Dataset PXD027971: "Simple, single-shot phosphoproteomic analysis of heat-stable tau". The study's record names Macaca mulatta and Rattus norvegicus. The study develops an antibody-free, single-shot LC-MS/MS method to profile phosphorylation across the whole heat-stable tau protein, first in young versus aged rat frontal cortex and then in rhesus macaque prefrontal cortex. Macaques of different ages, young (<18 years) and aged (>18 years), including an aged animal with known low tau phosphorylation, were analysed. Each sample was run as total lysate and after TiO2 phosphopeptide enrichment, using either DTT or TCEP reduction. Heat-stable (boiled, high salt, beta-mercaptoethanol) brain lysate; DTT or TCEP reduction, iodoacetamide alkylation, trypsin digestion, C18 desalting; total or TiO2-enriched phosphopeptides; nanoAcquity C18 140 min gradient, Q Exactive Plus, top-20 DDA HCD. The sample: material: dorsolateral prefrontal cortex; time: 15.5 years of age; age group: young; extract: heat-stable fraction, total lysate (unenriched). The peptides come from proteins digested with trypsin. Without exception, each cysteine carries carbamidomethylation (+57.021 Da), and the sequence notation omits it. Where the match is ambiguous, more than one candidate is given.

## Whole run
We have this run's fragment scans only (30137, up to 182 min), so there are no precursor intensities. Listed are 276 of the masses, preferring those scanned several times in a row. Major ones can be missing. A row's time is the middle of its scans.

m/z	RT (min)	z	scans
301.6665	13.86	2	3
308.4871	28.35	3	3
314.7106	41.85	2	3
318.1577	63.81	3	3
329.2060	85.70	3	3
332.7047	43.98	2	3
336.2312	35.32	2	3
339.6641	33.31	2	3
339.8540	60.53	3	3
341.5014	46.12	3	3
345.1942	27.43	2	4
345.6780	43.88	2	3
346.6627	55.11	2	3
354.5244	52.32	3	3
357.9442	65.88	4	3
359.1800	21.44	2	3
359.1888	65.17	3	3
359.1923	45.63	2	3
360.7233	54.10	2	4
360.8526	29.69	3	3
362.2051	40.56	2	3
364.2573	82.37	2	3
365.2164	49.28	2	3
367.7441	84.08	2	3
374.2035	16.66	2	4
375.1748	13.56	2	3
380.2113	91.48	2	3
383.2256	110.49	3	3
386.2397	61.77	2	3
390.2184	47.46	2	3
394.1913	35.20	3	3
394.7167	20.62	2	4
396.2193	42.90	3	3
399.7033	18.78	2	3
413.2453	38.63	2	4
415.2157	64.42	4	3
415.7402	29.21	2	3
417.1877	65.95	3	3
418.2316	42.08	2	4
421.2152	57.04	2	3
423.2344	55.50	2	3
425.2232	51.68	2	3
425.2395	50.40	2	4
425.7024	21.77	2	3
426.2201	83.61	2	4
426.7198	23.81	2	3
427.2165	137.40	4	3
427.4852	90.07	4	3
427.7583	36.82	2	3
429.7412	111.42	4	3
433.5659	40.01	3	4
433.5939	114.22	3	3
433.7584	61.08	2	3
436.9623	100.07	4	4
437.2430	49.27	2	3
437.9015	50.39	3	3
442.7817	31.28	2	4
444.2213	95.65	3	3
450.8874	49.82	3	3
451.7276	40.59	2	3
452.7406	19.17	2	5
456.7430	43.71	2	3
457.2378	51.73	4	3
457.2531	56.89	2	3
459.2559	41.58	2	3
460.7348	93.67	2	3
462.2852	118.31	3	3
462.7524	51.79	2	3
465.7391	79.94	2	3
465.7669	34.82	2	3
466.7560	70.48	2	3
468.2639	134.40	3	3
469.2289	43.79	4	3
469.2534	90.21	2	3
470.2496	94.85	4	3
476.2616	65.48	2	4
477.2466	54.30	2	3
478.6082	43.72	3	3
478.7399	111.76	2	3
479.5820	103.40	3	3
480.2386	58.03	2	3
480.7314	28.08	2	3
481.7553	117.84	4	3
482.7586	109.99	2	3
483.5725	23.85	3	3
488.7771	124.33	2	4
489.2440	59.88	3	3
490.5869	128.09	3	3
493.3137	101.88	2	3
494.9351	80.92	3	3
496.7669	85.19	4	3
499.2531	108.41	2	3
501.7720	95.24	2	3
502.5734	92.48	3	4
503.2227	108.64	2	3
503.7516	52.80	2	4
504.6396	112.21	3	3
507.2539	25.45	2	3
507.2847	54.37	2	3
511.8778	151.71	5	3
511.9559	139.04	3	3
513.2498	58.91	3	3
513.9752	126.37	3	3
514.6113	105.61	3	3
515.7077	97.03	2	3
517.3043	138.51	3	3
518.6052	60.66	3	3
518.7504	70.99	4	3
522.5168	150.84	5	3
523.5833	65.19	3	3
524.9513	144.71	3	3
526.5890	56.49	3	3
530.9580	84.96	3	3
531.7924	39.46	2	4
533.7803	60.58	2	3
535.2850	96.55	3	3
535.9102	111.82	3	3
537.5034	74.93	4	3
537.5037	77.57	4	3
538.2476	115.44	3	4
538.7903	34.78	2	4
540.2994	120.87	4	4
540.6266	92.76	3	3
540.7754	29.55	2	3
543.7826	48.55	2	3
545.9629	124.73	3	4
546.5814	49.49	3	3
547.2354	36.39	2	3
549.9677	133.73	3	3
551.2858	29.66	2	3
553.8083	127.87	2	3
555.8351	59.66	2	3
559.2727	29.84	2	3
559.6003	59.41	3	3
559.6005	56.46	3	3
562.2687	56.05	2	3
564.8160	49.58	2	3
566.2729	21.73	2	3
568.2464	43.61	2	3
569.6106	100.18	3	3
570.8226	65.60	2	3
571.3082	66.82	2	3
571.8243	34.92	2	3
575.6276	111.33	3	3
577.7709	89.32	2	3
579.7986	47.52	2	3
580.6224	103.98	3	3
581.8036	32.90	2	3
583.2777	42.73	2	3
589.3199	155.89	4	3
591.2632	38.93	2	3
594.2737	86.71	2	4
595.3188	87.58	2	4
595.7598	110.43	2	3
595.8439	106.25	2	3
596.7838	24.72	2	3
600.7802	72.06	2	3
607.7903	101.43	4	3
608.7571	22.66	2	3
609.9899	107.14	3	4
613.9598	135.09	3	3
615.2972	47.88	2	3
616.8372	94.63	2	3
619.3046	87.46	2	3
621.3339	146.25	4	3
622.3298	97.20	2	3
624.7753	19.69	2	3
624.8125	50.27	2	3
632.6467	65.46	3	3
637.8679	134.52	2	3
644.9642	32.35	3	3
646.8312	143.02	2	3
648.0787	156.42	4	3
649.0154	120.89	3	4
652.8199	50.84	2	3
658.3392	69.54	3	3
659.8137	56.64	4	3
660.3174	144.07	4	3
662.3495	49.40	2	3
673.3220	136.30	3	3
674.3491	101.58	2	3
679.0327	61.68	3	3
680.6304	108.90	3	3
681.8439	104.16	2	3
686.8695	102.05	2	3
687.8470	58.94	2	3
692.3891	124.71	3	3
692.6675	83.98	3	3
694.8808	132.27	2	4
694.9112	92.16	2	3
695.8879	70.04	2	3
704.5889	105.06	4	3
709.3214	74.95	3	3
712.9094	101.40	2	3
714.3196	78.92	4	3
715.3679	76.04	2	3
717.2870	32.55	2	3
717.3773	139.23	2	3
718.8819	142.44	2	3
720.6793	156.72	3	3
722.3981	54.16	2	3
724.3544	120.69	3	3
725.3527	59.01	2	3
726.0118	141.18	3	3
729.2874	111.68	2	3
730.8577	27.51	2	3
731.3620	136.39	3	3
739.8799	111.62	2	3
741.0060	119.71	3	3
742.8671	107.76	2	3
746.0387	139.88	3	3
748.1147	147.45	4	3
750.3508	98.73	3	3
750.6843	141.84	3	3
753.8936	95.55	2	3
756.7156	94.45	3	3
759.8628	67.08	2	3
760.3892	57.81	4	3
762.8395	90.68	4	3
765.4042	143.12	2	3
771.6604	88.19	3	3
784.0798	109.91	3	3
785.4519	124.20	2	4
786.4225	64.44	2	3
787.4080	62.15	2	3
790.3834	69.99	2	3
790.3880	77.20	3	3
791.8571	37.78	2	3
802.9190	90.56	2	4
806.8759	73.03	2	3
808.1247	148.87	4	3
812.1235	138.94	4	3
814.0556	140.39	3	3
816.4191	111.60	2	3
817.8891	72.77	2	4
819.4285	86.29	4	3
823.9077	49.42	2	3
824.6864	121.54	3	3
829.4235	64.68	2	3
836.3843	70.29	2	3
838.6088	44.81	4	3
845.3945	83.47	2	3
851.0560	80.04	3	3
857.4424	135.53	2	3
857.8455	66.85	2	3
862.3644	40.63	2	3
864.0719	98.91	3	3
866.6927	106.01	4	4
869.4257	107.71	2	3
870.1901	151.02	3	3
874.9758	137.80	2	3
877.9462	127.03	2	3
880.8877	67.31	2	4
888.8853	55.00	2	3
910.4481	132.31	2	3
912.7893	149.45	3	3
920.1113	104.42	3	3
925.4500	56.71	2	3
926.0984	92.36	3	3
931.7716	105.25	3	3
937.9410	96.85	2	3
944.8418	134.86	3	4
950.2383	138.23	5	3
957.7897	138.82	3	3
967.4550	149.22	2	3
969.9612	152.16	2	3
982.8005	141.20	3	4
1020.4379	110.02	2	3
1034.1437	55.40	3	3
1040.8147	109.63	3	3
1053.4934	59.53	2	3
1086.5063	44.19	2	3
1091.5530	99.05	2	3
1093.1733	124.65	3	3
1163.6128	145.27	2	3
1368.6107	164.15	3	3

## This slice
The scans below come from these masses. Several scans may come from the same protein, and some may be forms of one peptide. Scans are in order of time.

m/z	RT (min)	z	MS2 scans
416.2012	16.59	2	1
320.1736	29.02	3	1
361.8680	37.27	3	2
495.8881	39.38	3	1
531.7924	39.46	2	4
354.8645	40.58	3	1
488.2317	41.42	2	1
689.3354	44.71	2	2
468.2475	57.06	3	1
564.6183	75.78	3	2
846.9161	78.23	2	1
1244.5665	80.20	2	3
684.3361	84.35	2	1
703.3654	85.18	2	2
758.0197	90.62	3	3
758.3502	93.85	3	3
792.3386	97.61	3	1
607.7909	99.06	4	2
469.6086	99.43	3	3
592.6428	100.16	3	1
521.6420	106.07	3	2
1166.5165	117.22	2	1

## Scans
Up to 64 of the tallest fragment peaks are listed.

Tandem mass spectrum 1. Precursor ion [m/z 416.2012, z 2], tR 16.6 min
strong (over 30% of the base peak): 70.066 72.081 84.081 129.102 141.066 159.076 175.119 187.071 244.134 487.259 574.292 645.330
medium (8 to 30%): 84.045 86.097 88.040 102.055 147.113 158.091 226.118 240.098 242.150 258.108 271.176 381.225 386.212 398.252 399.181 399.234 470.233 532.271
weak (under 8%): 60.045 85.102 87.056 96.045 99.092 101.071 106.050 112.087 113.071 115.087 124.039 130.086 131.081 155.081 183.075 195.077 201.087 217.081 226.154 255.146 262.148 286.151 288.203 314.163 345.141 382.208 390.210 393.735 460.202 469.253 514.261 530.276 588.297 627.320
Candidate: GEASPQSR
Confidence: almost certain
Other possibilities: none in contention
From: a variant or close relative of Drebrin-like protein (DBNL, A0A1D5QWS7)
Interpreted peaks: y1 at 175.12, y2 at 262.15, y3 at 390.21, y4 at 487.26, y4^2+ at 244.13, y5 at 574.29, y6 at 645.33, b2 at 187.07, b3 at 258.11, b4 at 345.14, y1-17 at 158.09, y4-18 at 469.25, y4-17 at 470.23, y6-18 at 627.32, y6-18^2+ at 314.16, b3-18 at 240.10, a2 at 159.08, internal-EA-18 at 183.08, internal-EA at 201.09, internal-PQ at 226.12, imm S at 60.05, imm P at 70.07, imm E-18 at 84.05, imm Q at 101.07, imm E at 102.06, imm R-17 at 112.09

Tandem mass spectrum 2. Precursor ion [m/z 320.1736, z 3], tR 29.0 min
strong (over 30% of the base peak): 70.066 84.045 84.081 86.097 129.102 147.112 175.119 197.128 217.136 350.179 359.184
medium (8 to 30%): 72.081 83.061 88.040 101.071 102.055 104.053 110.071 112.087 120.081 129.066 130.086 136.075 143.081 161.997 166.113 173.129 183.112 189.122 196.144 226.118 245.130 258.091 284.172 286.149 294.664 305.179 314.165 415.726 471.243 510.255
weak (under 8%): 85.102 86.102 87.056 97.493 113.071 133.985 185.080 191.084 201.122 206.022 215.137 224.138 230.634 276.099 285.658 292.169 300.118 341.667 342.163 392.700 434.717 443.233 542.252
Candidate: QLEQERR
Confidence: almost certain
Other possibilities: none in contention
From: Drebrin-like protein (DBNL, A0A1D5QWS7)
Interpreted peaks: y1 at 175.12, y2^2+ at 166.11, y3^2+ at 230.63, y4^2+ at 294.66, y5^2+ at 359.18, y6^2+ at 415.73, b6^2+ at 392.70, y3-17 at 443.23, y4-18^2+ at 285.66, y4-17^2+ at 286.15, y5-18^2+ at 350.18, b2-18 at 224.14, a1 at 101.07, imm E-18 at 84.05, imm L/I at 86.10, imm E at 102.06, imm R-17 at 112.09

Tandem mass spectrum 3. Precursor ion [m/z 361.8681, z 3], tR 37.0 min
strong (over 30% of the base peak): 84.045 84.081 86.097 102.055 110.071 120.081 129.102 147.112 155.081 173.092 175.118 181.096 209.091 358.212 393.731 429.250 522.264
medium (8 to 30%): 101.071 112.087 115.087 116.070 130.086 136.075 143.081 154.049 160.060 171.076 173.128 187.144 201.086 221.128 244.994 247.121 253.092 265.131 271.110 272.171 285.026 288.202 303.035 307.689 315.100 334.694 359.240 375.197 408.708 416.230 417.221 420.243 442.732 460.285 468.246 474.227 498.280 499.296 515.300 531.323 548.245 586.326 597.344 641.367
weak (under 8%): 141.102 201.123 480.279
Candidate: EPAATVSRPR
Confidence: almost certain
Other possibilities: none in contention
From: Drebrin-like protein (DBNL, A0A1D5QWS7)
Interpreted peaks: y1 at 175.12, y2 at 272.17, y4 at 515.30, y5^2+ at 307.69, y6^2+ at 358.21, y7^2+ at 393.73, y8^2+ at 429.25, y4-17 at 498.28, y5-17 at 597.34, y8-18^2+ at 420.24, b2-18 at 209.09, a1 at 102.06, imm E-18 at 84.05, imm R-17 at 112.09

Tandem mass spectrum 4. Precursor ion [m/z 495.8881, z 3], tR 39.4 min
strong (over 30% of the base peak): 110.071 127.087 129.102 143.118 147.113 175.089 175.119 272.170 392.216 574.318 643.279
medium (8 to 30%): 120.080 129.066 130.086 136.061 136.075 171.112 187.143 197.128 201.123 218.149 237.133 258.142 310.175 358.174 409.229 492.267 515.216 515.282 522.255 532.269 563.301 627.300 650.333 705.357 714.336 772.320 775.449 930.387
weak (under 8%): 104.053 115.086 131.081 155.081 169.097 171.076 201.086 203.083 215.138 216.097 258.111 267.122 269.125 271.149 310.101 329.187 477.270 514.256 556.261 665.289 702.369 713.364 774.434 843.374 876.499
Candidate: NRDEQESAM[Oxidation]HPR
Confidence: almost certain
Other possibilities: none in contention
From: Drebrin-like protein (DBNL, A0A1D5QWS7)
Interpreted peaks: y1 at 175.12, y2 at 272.17, y3 at 409.23, y4 at 556.26, y5 at 627.30, y6 at 714.34, y7 at 843.37, b2 at 271.15, b4 at 515.22, b4^2+ at 258.11, b5 at 643.28, b6 at 772.32, b8 at 930.39, y4-64 at 492.27, y5-64 at 563.30, y6-64 at 650.33, imm M at 104.05, imm H at 110.07

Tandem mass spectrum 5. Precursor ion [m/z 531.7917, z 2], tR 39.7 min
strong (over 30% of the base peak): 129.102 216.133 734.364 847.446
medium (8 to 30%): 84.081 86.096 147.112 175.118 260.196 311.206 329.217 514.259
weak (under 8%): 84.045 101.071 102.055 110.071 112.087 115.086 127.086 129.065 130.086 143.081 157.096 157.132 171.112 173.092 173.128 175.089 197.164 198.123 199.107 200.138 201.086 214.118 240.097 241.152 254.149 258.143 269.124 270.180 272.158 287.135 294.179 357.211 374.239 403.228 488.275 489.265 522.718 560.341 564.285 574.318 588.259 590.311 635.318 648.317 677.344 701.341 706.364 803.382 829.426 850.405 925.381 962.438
Candidate: SKIGSTDNIK
Confidence: almost certain
Other possibilities: none in contention
From: Microtubule-associated protein (EGK_04746, G7N8T0)
Interpreted peaks: y1 at 147.11, y2 at 260.20, y3 at 374.24, y4 at 489.27, y5 at 590.31, y6 at 677.34, y7 at 734.36, y8 at 847.45, y9^2+ at 488.28, b2 at 216.13, b3 at 329.22, b6 at 574.32, b8 at 803.38, y1-18 at 129.10, y1-17 at 130.09, y3-17 at 357.21, b2-18 at 198.12, b2-17 at 199.11, b3-18 at 311.21, internal-IG at 171.11, internal-IGS at 258.14, imm K-17 at 84.08, imm L/I at 86.10

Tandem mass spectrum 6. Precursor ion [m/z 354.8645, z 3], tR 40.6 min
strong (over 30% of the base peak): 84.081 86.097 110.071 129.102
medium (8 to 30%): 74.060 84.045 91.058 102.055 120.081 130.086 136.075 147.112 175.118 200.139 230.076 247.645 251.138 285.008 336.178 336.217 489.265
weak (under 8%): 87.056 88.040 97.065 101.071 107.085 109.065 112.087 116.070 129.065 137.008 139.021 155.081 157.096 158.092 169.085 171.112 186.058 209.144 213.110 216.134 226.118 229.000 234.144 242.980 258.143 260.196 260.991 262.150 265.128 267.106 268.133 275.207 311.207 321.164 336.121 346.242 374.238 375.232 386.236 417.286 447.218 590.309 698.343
The same neutral mass as scan 5, in a different charge state. Recurring here: scan 5's b2, y1, y2, y3, y4 and y5.
Candidate: SKIGSTDNIK
Confidence: almost certain
Other possibilities: none in contention
From: Microtubule-associated protein (EGK_04746, G7N8T0)
Interpreted peaks: y1 at 147.11, y1^2+ at 74.06, y2 at 260.20, y3 at 374.24, y4 at 489.27, y5 at 590.31, b2 at 216.13, b4 at 386.24, y1-18 at 129.10, y1-17 at 130.09, b3-18 at 311.21, internal-IGS at 258.14, imm K-17 at 84.08, imm L/I at 86.10, imm N at 87.06, imm D at 88.04

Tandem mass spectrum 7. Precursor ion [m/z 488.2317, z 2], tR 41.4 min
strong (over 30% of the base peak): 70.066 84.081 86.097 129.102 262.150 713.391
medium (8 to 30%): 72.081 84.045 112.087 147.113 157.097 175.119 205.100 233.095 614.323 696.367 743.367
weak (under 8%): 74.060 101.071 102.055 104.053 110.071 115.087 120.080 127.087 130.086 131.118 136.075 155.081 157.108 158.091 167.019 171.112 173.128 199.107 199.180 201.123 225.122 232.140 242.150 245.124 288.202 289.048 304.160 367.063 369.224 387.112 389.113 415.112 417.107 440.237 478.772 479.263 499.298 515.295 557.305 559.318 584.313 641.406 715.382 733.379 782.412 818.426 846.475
Candidate: TMEGPVEGR
Confidence: almost certain
Other possibilities: none in contention
From: Protein tyrosine phosphatase receptor type N (PTPRN, A0A5F7Z6Y0)
Interpreted peaks: y1 at 175.12, y2 at 232.14, y5 at 557.31, y6 at 614.32, y7 at 743.37, b2 at 233.10, y1-18 at 157.11, y1-17 at 158.09, a1 at 74.06, a2 at 205.10, imm P at 70.07, imm V at 72.08, imm E-18 at 84.05, imm E at 102.06, imm M at 104.05, imm R-17 at 112.09

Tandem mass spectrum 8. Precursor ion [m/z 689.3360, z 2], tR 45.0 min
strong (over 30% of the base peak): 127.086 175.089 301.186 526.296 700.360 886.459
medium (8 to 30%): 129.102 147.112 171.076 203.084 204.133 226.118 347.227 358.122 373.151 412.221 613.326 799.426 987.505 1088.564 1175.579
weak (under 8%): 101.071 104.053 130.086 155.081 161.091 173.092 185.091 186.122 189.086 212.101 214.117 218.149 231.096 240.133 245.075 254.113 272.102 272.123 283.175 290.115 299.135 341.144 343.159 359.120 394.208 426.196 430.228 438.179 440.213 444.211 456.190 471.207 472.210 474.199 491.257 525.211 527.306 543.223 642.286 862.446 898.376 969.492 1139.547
Candidate: AMSTTSVSSPQPGK
Confidence: almost certain
Other possibilities: none in contention
From: Drebrin-like protein (DBNL, A0A1D5QWS7)
Interpreted peaks: y1 at 147.11, y2 at 204.13, y3 at 301.19, y5 at 526.30, y6 at 613.33, y7 at 700.36, y8 at 799.43, y9 at 886.46, y10 at 987.51, y12 at 1175.58, b2 at 203.08, b3 at 290.12, y1-18 at 129.10, y1-17 at 130.09, y2-18 at 186.12, y3-18 at 283.18, y4-17 at 412.22, y10-18 at 969.49, b3-18 at 272.10, b4-18 at 373.15, b5-18 at 474.20, a2 at 175.09, internal-PG-28 at 127.09, internal-PG at 155.08, internal-ST-28 at 161.09, internal-ST-18 at 171.08, internal-SP at 185.09, internal-ST at 189.09, internal-PQ at 226.12, internal-SSP-18 at 254.11, internal-SSP at 272.12, imm Q at 101.07, imm M at 104.05

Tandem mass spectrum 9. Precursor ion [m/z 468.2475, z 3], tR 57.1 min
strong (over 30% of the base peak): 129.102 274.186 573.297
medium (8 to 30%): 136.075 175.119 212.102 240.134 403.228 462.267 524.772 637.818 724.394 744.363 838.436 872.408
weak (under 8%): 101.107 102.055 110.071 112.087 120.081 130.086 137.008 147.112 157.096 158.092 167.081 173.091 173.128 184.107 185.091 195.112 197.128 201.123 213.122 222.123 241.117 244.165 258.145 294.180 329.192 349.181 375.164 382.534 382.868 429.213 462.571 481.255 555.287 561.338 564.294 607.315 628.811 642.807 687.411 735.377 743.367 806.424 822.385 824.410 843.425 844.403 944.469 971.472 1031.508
Candidate: KEPSTVSRDEVR
Confidence: almost certain
Other possibilities: none in contention
From: Microtubule-associated protein (EGK_04746, G7N8T0)
Interpreted peaks: y1 at 175.12, y2 at 274.19, y3 at 403.23, y8^2+ at 481.26, y9^2+ at 524.77, y10^2+ at 573.30, y10^3+ at 382.53, y11^2+ at 637.82, b2 at 258.15, y1-17 at 158.09, y6-17 at 744.36, y7-17 at 843.43, y8-17 at 944.47, y9-17 at 1031.51, y10-18^2+ at 564.29, y11-18^2+ at 628.81, b2-18 at 240.13, b2-17 at 241.12, a1 at 101.11, prec-17^3+ at 462.57, internal-PS-28 at 157.10, internal-PS-18 at 167.08, internal-TV-28 at 173.13, internal-PS at 185.09, internal-TV at 201.12, imm E at 102.06, imm R-17 at 112.09, y10^3+ 13C at 382.87

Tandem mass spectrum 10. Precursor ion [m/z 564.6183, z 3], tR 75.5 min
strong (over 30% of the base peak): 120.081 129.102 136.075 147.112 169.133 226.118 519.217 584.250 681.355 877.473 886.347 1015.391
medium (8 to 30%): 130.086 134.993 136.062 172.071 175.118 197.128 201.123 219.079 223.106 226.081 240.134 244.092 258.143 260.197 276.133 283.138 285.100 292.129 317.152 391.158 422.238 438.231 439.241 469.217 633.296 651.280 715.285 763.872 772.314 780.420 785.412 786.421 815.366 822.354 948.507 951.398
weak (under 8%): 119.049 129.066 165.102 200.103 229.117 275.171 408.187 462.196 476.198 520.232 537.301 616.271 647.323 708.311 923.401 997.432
Candidate: FQDAGPQAPVGSVYQK
Confidence: almost certain
Other possibilities: none in contention
From: Drebrin-like protein (DBNL, A0A1D5QWS7)
Interpreted peaks: y1 at 147.11, y2 at 275.17, y3 at 438.23, y4 at 537.30, y6 at 681.36, y7 at 780.42, y8 at 877.47, y8^2+ at 439.24, y9 at 948.51, b2 at 276.13, b3 at 391.16, b4 at 462.20, b5 at 519.22, b6 at 616.27, b8 at 815.37, y1-18 at 129.10, y1-17 at 130.09, y2-17 at 258.14, y15-18^2+ at 763.87, internal-AG at 129.07, internal-PV-28 at 169.13, internal-PV at 197.13, internal-QA at 200.10, internal-PQ at 226.12, internal-QD at 244.09, internal-GPQ at 283.14, internal-YQ at 292.13, imm F at 120.08, imm Y at 136.08

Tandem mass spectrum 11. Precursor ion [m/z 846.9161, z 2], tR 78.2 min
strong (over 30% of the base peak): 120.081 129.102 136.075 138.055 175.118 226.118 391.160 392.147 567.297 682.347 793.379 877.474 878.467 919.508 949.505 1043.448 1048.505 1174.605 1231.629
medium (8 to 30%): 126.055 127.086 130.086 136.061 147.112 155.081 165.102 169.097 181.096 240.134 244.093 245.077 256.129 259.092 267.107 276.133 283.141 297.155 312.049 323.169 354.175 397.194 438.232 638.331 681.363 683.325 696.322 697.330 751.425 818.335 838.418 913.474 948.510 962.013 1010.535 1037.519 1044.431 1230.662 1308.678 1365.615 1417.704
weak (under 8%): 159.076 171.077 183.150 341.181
Relative to scan 10, the neutral mass is about 0.98 Da heavier. Recurring here: scan 10's b2, b3, y1, y3, y8 and y9.
Candidate: FQDAGPQ[Deamidated]APVGSVYQK
Confidence: highly likely
Other possibilities: none in contention
From: Drebrin-like protein (DBNL, A0A1D5QWS7)
Interpreted peaks: y1 at 147.11, y3 at 438.23, y8 at 877.47, y9 at 948.51, y11 at 1174.61, y12 at 1231.63, b2 at 276.13, b3 at 391.16, y1-18 at 129.10, y1-17 at 130.09, internal-AGP at 226.12, internal-DAG at 244.09, internal-PVGS at 341.18, imm F at 120.08, imm Y at 136.08, y9 13C at 949.51

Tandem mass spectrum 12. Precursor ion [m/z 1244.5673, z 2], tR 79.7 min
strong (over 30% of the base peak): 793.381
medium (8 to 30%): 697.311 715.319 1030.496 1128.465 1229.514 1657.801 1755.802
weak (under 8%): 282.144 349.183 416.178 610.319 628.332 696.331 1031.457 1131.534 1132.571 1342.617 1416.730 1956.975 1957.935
Candidate: SGTSTPTTPGSTAITPGT[Phospho]PPSYSSR
Confidence: highly likely
Other possibilities: none in contention
From: Microtubule-associated protein (EGK_04746, G7N8T0)
Interpreted peaks: y3 at 349.18, y6 at 696.33, y7 at 793.38, y10 at 1128.47, y11 at 1229.51, y12 at 1342.62, y17 at 1755.80, y10-98 at 1030.50, y11-98 at 1131.53, y14-98 at 1416.73, y17-98 at 1657.80, y20-98 at 1956.98, b5-18 at 416.18, b8-18 at 715.32, internal-PPS at 282.14

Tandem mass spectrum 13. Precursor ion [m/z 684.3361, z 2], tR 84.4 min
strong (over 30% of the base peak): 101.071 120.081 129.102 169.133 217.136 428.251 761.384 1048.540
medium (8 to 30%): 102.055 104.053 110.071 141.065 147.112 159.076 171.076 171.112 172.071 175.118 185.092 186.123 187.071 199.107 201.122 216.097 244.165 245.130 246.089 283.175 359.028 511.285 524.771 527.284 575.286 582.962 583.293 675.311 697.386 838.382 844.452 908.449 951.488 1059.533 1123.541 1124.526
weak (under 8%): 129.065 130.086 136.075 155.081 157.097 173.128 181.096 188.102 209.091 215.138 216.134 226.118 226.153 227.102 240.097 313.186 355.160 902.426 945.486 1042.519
Candidate: IMNTFSVM[Oxidation]PSPK
Confidence: almost certain
Other possibilities: none in contention
From: Tubulin beta-2A chain (Tubb2a, P85108, Rattus norvegicus) (or a close relative)
Interpreted peaks: y1 at 147.11, y2 at 244.17, y4 at 428.25, y5 at 575.29, y7 at 761.38, y8 at 908.45, y10 at 1123.54, b2 at 245.13, b10 at 1124.53, y1-18 at 129.10, y1-17 at 130.09, y2-18 at 226.15, y3-18 at 313.19, y5-64 at 511.29, y7-64 at 697.39, y8-64 at 844.45, a2 at 217.14, imm M at 104.05, imm F at 120.08

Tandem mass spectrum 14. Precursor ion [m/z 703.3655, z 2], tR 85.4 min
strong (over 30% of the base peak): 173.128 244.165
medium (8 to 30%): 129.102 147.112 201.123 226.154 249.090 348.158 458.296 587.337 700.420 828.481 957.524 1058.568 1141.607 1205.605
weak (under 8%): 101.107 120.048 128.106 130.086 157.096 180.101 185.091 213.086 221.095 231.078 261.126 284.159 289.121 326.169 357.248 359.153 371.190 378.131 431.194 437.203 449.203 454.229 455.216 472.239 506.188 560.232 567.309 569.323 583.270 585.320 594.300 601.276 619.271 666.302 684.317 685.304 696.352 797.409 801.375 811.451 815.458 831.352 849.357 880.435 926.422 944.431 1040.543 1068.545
Candidate: SIM[Oxidation]TEQLETIPK
Confidence: almost certain
Other possibilities: none in contention
From: Microtubule-associated protein (EGK_04746, G7N8T0)
Interpreted peaks: y1 at 147.11, y2 at 244.17, y3 at 357.25, y4 at 458.30, y5 at 587.34, y6 at 700.42, y7 at 828.48, y8 at 957.52, y9 at 1058.57, y10 at 1205.61, b2 at 201.12, b3 at 348.16, b4 at 449.20, y1-18 at 129.10, y1-17 at 130.09, y2-18 at 226.15, y5-18 at 569.32, y7-17 at 811.45, y10-64 at 1141.61, y10-18^2+ at 594.30, b3-64 at 284.16, b4-18 at 431.19, b5-18 at 560.23, b7-18 at 801.38, a2 at 173.13, internal-M[Oxidation]T-28 at 221.10, internal-M[Oxidation]T-18 at 231.08, internal-M[Oxidation]T at 249.09, internal-IM[Oxidation] at 261.13, internal-TEQ at 359.15, internal-EQL at 371.19, internal-M[Oxidation]TE at 378.13, internal-TEQL at 472.24, internal-M[Oxidation]TEQ at 506.19, imm K at 101.11

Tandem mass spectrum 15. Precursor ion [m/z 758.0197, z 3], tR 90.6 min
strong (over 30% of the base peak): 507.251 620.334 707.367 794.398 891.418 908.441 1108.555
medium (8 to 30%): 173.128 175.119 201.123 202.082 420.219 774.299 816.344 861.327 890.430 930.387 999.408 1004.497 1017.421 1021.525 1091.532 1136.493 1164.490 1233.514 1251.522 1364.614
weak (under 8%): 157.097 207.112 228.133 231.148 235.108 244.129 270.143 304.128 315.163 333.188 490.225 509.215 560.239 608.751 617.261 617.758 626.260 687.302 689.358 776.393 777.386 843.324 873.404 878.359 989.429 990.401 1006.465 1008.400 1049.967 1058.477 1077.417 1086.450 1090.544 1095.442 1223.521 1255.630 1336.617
Candidate: GVSGDRDENSFSLNSSLSSSAR
Confidence: almost certain
Other possibilities: none in contention
From: Microtubule-associated protein (EGK_04746, G7N8T0)
Interpreted peaks: y1 at 175.12, y3 at 333.19, y4 at 420.22, y5 at 507.25, y6 at 620.33, y7 at 707.37, y8 at 794.40, y9 at 908.44, y10 at 1021.53, y11 at 1108.56, y12 at 1255.63, y20^2+ at 1058.48, b2 at 157.10, b3 at 244.13, b7 at 687.30, b8 at 816.34, b9 at 930.39, b10 at 1017.42, b10^2+ at 509.22, b11 at 1164.49, b12 at 1251.52, b12^2+ at 626.26, b13 at 1364.61, y5-17 at 490.23, y7-18 at 689.36, y8-18 at 776.39, y9-18 at 890.43, y9-17 at 891.42, y10-17 at 1004.50, y11-18 at 1090.54, y11-17 at 1091.53, y20-17^2+ at 1049.97, b10-18 at 999.41, b12-18 at 1233.51, b12-18^2+ at 617.26, a10 at 989.43, a11 at 1136.49, a12 at 1223.52, a13 at 1336.62, internal-SL-28 at 173.13, internal-SL at 201.12, internal-NS at 202.08, internal-SF-28 at 207.11, internal-LN at 228.13, internal-SF at 235.11, internal-SLN at 315.16, b12-18^2+ 13C at 617.76

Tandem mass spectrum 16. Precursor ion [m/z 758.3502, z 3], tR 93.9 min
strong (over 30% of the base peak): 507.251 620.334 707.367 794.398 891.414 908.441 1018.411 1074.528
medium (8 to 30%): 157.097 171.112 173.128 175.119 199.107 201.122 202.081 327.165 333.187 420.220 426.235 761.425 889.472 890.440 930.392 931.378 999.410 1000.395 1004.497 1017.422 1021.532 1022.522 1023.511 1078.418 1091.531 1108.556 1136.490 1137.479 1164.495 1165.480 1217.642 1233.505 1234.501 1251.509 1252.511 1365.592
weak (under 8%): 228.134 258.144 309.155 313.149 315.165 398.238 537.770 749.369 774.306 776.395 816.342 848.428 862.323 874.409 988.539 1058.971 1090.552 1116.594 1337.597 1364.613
Relative to scan 15, the neutral mass is about 0.99 Da heavier. The peaks in common include that scan's y4, y5, y6, y7, y8, y9, y10 and y11. Shifted by that mass: that scan's b9 to 931.38, b10 to 1018.41, b11 to 1165.48, b12 to 1252.51, b13 to 1365.59.
Candidate: GVSGDRDEN[Deamidated]SFSLNSSLSSSAR
Confidence: more likely than not
Other possibilities: GVSGDRDENSFSLNSSLSSSAR with an M+1 precursor (less likely)
From: Microtubule-associated protein (EGK_04746, G7N8T0)
Interpreted peaks (top candidate): y1 at 175.12, y3 at 333.19, y4 at 420.22, y5 at 507.25, y6 at 620.33, y7 at 707.37, y8 at 794.40, y9 at 908.44, y10 at 1021.53, y11 at 1108.56, y20^2+ at 1058.97, b2 at 157.10, b8 at 816.34, b9 at 931.38, b10 at 1018.41, b11 at 1165.48, b12 at 1252.51, b13 at 1365.59, y8-18 at 776.40, y9-17 at 891.41, y10-17 at 1004.50, y11-18 at 1090.55, y11-17 at 1091.53, b10-18 at 1000.40, b12-18 at 1234.50, a11 at 1137.48, a13 at 1337.60, internal-SL-28 at 173.13, internal-SL at 201.12, internal-NS at 202.08, internal-LN at 228.13, internal-SLN at 315.17

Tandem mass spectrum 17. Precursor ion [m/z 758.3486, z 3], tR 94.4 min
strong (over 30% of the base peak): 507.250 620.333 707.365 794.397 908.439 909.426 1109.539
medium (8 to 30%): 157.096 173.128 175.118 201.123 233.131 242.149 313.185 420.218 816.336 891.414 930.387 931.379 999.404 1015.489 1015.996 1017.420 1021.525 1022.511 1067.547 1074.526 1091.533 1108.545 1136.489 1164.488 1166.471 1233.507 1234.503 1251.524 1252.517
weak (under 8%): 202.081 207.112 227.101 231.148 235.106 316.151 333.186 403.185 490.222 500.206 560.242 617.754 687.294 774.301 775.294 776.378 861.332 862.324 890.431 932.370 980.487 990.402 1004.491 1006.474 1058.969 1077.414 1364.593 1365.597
Against scan 15, the neutral mass is about 0.99 Da heavier. The peaks in common include that scan's b13, y1, y3, y4, y5, y6, y7 and y8. Shifted by that mass, divided by the ion's charge: scan 15's y9 to 909.43, y10 to 1022.51, y11 to 1109.54, y20^2+ to 1058.97.
Candidate: GVSGDRDENSFSLN[Deamidated]SSLSSSAR
Confidence: more likely than not
Other possibilities: GVSGDRDENSFSLNSSLSSSAR with an M+1 precursor (less likely)
A deamidated peptide is hard to tell from a heavier isotope of the unmodified one.
From: Microtubule-associated protein (EGK_04746, G7N8T0), if the peptide is right
Interpreted peaks (top candidate): y1 at 175.12, y3 at 333.19, y4 at 420.22, y5 at 507.25, y6 at 620.33, y7 at 707.37, y8 at 794.40, y9 at 909.43, y10 at 1022.51, y11 at 1109.54, y20^2+ at 1058.97, b2 at 157.10, b9 at 930.39, b10 at 1017.42, b11 at 1164.49, b12 at 1251.52, b13 at 1364.59, y5-17 at 490.22, y9-18 at 891.41, y10-18 at 1004.49, y11-18 at 1091.53, b10-18 at 999.40, b10-18^2+ at 500.21, b12-18 at 1233.51, b12-17^2+ at 617.75, a11 at 1136.49, internal-SL-28 at 173.13, internal-SL at 201.12, internal-NS at 202.08, internal-SF-28 at 207.11, internal-SF at 235.11, internal-SLN[Deamidated] at 316.15, b12-18 13C at 1234.50, b12 13C at 1252.52, b13 13C at 1365.60

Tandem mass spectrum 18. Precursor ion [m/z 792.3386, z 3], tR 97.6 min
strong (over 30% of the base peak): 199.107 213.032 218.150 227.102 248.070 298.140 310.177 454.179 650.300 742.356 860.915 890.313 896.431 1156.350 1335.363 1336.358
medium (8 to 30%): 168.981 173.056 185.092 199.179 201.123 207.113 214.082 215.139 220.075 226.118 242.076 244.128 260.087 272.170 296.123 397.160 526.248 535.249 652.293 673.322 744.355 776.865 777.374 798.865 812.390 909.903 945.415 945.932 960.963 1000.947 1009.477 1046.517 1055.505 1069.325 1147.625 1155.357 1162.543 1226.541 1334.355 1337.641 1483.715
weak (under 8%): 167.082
Candidate: DGSPEAPAS[Phospho]PEREEVAFSEYK
Confidence: almost certain
Other possibilities: none in contention
From: Microtubule-associated protein (EGK_04746, G7N8T0)
Interpreted peaks: y2 at 310.18, y4 at 526.25, y5 at 673.32, y6 at 744.36, y12 at 1483.72, y12^2+ at 742.36, y15^2+ at 909.90, y16^2+ at 945.42, b2 at 173.06, b3 at 260.09, y13-98^2+ at 776.87, y14-98^2+ at 812.39, y15-98^2+ at 860.92, y16-98^2+ at 896.43, y17-98^2+ at 960.96, y17-18^2+ at 1000.95, y18-98^2+ at 1009.48, b3-18 at 242.08, internal-PEA at 298.14, y13-98^2+ 13C at 777.37

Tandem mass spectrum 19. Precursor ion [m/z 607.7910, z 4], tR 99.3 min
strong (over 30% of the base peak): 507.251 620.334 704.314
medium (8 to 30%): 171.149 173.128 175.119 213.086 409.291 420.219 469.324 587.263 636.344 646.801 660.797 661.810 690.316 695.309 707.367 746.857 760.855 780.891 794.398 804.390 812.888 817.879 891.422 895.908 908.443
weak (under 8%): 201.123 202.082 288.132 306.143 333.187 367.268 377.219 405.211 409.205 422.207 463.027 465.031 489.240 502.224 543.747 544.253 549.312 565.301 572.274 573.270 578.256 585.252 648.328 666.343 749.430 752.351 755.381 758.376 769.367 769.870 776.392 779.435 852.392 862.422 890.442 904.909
Relative to scan 15, this peptide measures about 156.10 Da heavier. The peaks in common include scan 15's y1, y3, y4, y5, y6, y7, y8 and y9. Moved by the same mass, divided by the ion's charge: that scan's b10^2+ to 587.26 (b11^2+ here), b12^2+ to 704.31 (b13^2+ here).
Candidate: RGVSGDRDENSFSLNSSLSSSAR
Confidence: almost certain
Other possibilities: none in contention
From: Microtubule-associated protein (EGK_04746, G7N8T0)
Interpreted peaks: y1 at 175.12, y3 at 333.19, y4 at 420.22, y5 at 507.25, y6 at 620.33, y7 at 707.37, y8 at 794.40, y9 at 908.44, b6 at 572.27, b8^2+ at 422.21, b10^2+ at 543.75, b11^2+ at 587.26, b12^2+ at 660.80, b13^2+ at 704.31, b14^2+ at 760.86, b15^2+ at 817.88, b17^2+ at 904.91, y5-18 at 489.24, y8-18 at 776.39, y9-17 at 891.42, b11-18^2+ at 578.26, b13-18^2+ at 695.31, b16-18^2+ at 852.39, b17-18^2+ at 895.91, internal-SL-28 at 173.13, internal-SL at 201.12, internal-NS at 202.08, b10^2+ 13C at 544.25

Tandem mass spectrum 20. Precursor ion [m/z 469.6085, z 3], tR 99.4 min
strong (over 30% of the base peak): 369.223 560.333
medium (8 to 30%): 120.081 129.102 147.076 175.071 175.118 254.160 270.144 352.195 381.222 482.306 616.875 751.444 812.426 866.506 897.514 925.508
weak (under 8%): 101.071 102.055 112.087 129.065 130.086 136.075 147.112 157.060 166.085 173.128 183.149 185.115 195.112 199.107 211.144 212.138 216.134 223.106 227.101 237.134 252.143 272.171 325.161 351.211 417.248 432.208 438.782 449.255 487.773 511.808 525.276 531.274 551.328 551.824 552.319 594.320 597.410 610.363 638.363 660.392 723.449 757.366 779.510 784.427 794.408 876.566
Candidate: SSLPRPSSILPPR
Confidence: almost certain
Other possibilities: none in contention
From: Microtubule-associated protein (EGK_04746, G7N8T0)
Interpreted peaks: y1 at 175.12, y2 at 272.17, y3 at 369.22, y3^2+ at 185.12, y4 at 482.31, y8 at 866.51, y9^2+ at 511.81, y10^2+ at 560.33, y11^2+ at 616.88, y12^2+ at 660.39, b2 at 175.07, b6 at 638.36, b8 at 812.43, b9 at 925.51, y2-18 at 254.16, y3-18 at 351.21, y3-17 at 352.20, y7-18 at 751.44, y10-18^2+ at 551.33, y10-17^2+ at 551.82, b2-18 at 157.06, b3-18 at 270.14, b8-18 at 794.41, a2 at 147.08, a6 at 610.36, a8 at 784.43, a9 at 897.51, internal-LP-28 at 183.15, internal-PP at 195.11, internal-LP at 211.14, internal-PRPSS at 525.28, imm R-17 at 112.09

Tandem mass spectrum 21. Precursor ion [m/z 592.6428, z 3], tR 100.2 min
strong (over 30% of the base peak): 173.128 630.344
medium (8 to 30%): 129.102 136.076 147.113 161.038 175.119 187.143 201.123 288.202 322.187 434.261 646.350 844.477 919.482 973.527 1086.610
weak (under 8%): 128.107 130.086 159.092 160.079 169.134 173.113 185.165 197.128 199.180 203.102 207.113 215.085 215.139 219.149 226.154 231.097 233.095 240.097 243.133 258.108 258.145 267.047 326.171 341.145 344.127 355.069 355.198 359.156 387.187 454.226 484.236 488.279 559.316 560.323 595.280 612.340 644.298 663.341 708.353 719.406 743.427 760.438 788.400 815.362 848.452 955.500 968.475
Candidate: SIMTEQLETIPKEEK
Confidence: almost certain
Other possibilities: none in contention
From: Microtubule-associated protein (EGK_04746, G7N8T0)
Interpreted peaks: y1 at 147.11, y3^2+ at 203.10, y5 at 630.34, y6 at 743.43, y7 at 844.48, y8 at 973.53, y9 at 1086.61, y13^2+ at 788.40, b2 at 201.12, y1-18 at 129.10, y1-17 at 130.09, y2-18 at 258.15, y3-18 at 387.19, y5-18 at 612.34, y8-18 at 955.50, a2 at 173.13, internal-TI-28 at 187.14, internal-TI-18 at 197.13, internal-MT-18 at 215.09, internal-TI at 215.14, internal-PK at 226.15, internal-TE at 231.10, internal-MT at 233.10, internal-EQ-18 at 240.10, internal-LE at 243.13, internal-EQ at 258.11, internal-TEQ-18 at 341.15, internal-PKE at 355.20, internal-TEQ at 359.16

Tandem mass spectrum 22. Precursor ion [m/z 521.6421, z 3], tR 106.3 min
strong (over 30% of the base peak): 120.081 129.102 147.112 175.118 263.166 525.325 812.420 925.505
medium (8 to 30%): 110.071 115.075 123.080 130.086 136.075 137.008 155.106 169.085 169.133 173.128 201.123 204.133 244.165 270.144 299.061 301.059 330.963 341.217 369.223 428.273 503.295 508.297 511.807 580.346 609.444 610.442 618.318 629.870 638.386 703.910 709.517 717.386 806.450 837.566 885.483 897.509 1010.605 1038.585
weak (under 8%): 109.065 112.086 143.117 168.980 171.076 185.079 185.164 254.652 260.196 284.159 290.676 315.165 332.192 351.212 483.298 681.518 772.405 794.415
Compared with scan 20, the neutral mass is about 156.10 Da heavier. The peaks in common include scan 20's b8, b9 and y1. Shifted by that mass, divided by the ion's charge: scan 20's y2 to 428.27 (y3 here), y3 to 525.33 (y4 here), y3^2+ to 263.17 (y4^2+ here), y10^2+ to 638.39 (y11^2+ here).
Candidate: SSLPRPSSILPPRR
Confidence: almost certain
Other possibilities: none in contention
From: Microtubule-associated protein (EGK_04746, G7N8T0)
Interpreted peaks: y1 at 175.12, y3 at 428.27, y4 at 525.33, y4^2+ at 263.17, y9^2+ at 511.81, y11^2+ at 638.39, b8 at 812.42, b9 at 925.51, b10 at 1038.59, y4-17 at 508.30, y4-17^2+ at 254.65, y9-17^2+ at 503.30, y11-17^2+ at 629.87, b3-18 at 270.14, b8-18 at 794.42, a9 at 897.51, internal-PRP at 351.21, imm R-17 at 112.09

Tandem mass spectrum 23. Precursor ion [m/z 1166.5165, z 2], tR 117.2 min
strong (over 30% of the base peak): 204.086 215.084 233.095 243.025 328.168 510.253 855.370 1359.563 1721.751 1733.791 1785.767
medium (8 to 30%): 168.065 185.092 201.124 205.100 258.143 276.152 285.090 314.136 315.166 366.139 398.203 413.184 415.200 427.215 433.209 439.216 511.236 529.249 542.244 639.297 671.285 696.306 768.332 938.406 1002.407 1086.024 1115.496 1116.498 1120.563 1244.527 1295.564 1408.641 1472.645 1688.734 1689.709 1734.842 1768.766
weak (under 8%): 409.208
Candidate: MTLSNPSELDELM[Oxidation]SEEAYEK
Confidence: almost certain
Other possibilities: none in contention
From: Glycine cleavage system H protein (EGK_13039, G7NR53)
Interpreted peaks: y2 at 276.15, y3 at 439.22, y4 at 510.25, y5 at 639.30, y6 at 768.33, y7 at 855.37, y8 at 1002.41, y9 at 1115.50, y10 at 1244.53, y11 at 1359.56, y12 at 1472.65, y14 at 1688.73, y15 at 1785.77, b2 at 233.10, b4 at 433.21, y2-18 at 258.14, y8-64 at 938.41, y11-64 at 1295.56, y11-18^2+ at 671.29, y12-64 at 1408.64, y15-17 at 1768.77, b2-18 at 215.08, b3-18 at 328.17, b4-18 at 415.20, b5-18 at 529.25, a2 at 205.10, internal-PS at 185.09, internal-LS at 201.12, internal-PSE at 314.14, internal-LSN at 315.17, internal-PSEL at 427.22, internal-PSELD at 542.24, y9 13C at 1116.50

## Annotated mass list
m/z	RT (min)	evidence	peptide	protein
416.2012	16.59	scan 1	GEASPQSR	a variant or close relative of DBNL
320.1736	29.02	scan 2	QLEQERR	DBNL
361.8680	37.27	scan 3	EPAATVSRPR	DBNL
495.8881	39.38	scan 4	NRDEQESAM[Oxidation]HPR	DBNL
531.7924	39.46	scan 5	SKIGSTDNIK	Microtubule-associated protein (G7N8T0)
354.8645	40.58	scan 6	SKIGSTDNIK	Microtubule-associated protein (G7N8T0)
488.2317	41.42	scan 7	TMEGPVEGR	PTPRN
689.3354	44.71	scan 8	AMSTTSVSSPQPGK	DBNL
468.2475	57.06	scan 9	KEPSTVSRDEVR	Microtubule-associated protein (G7N8T0)
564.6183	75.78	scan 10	FQDAGPQAPVGSVYQK	DBNL
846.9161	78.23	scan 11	FQDAGPQ[Deamidated]APVGSVYQK	DBNL
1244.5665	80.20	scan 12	SGTSTPTTPGSTAITPGT[Phospho]PPSYSSR	Microtubule-associated protein (G7N8T0)
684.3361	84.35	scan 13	IMNTFSVM[Oxidation]PSPK	Tubb2a (or a close relative)
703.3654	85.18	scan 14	SIM[Oxidation]TEQLETIPK	Microtubule-associated protein (G7N8T0)
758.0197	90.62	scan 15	GVSGDRDENSFSLNSSLSSSAR	Microtubule-associated protein (G7N8T0)
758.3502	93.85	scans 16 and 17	GVSGDRDENSFSLN[Deamidated]SSLSSSAR (uncertain)	Microtubule-associated protein (G7N8T0), if the peptide is right
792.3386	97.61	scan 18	DGSPEAPAS[Phospho]PEREEVAFSEYK	Microtubule-associated protein (G7N8T0)
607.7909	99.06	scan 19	RGVSGDRDENSFSLNSSLSSSAR	Microtubule-associated protein (G7N8T0)
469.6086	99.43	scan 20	SSLPRPSSILPPR	Microtubule-associated protein (G7N8T0)
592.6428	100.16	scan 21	SIMTEQLETIPKEEK	Microtubule-associated protein (G7N8T0)
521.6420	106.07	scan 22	SSLPRPSSILPPRR	Microtubule-associated protein (G7N8T0)
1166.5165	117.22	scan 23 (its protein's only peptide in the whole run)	MTLSNPSELDELM[Oxidation]SEEAYEK	Glycine cleavage system H protein (G7NR53) (rests on one peptide)

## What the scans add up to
- Scans 1, 2, 3, 4, 8, 10 and 11: 6 peptides of Drebrin-like protein (DBNL, A0A1D5QWS7) or of its close relatives.
- Scans 5, 6, 9, 12, 14, 15, 16, 18, 19, 20, 21 and 22: 10 peptides of Microtubule-associated protein (EGK_04746, G7N8T0). These scans cover residues 1345-1365, 1398-1412, 1448-1459, 1539-1574, 1588-1612 and 1675-1684 of its 1827 residues. Scan 17 may belong here too.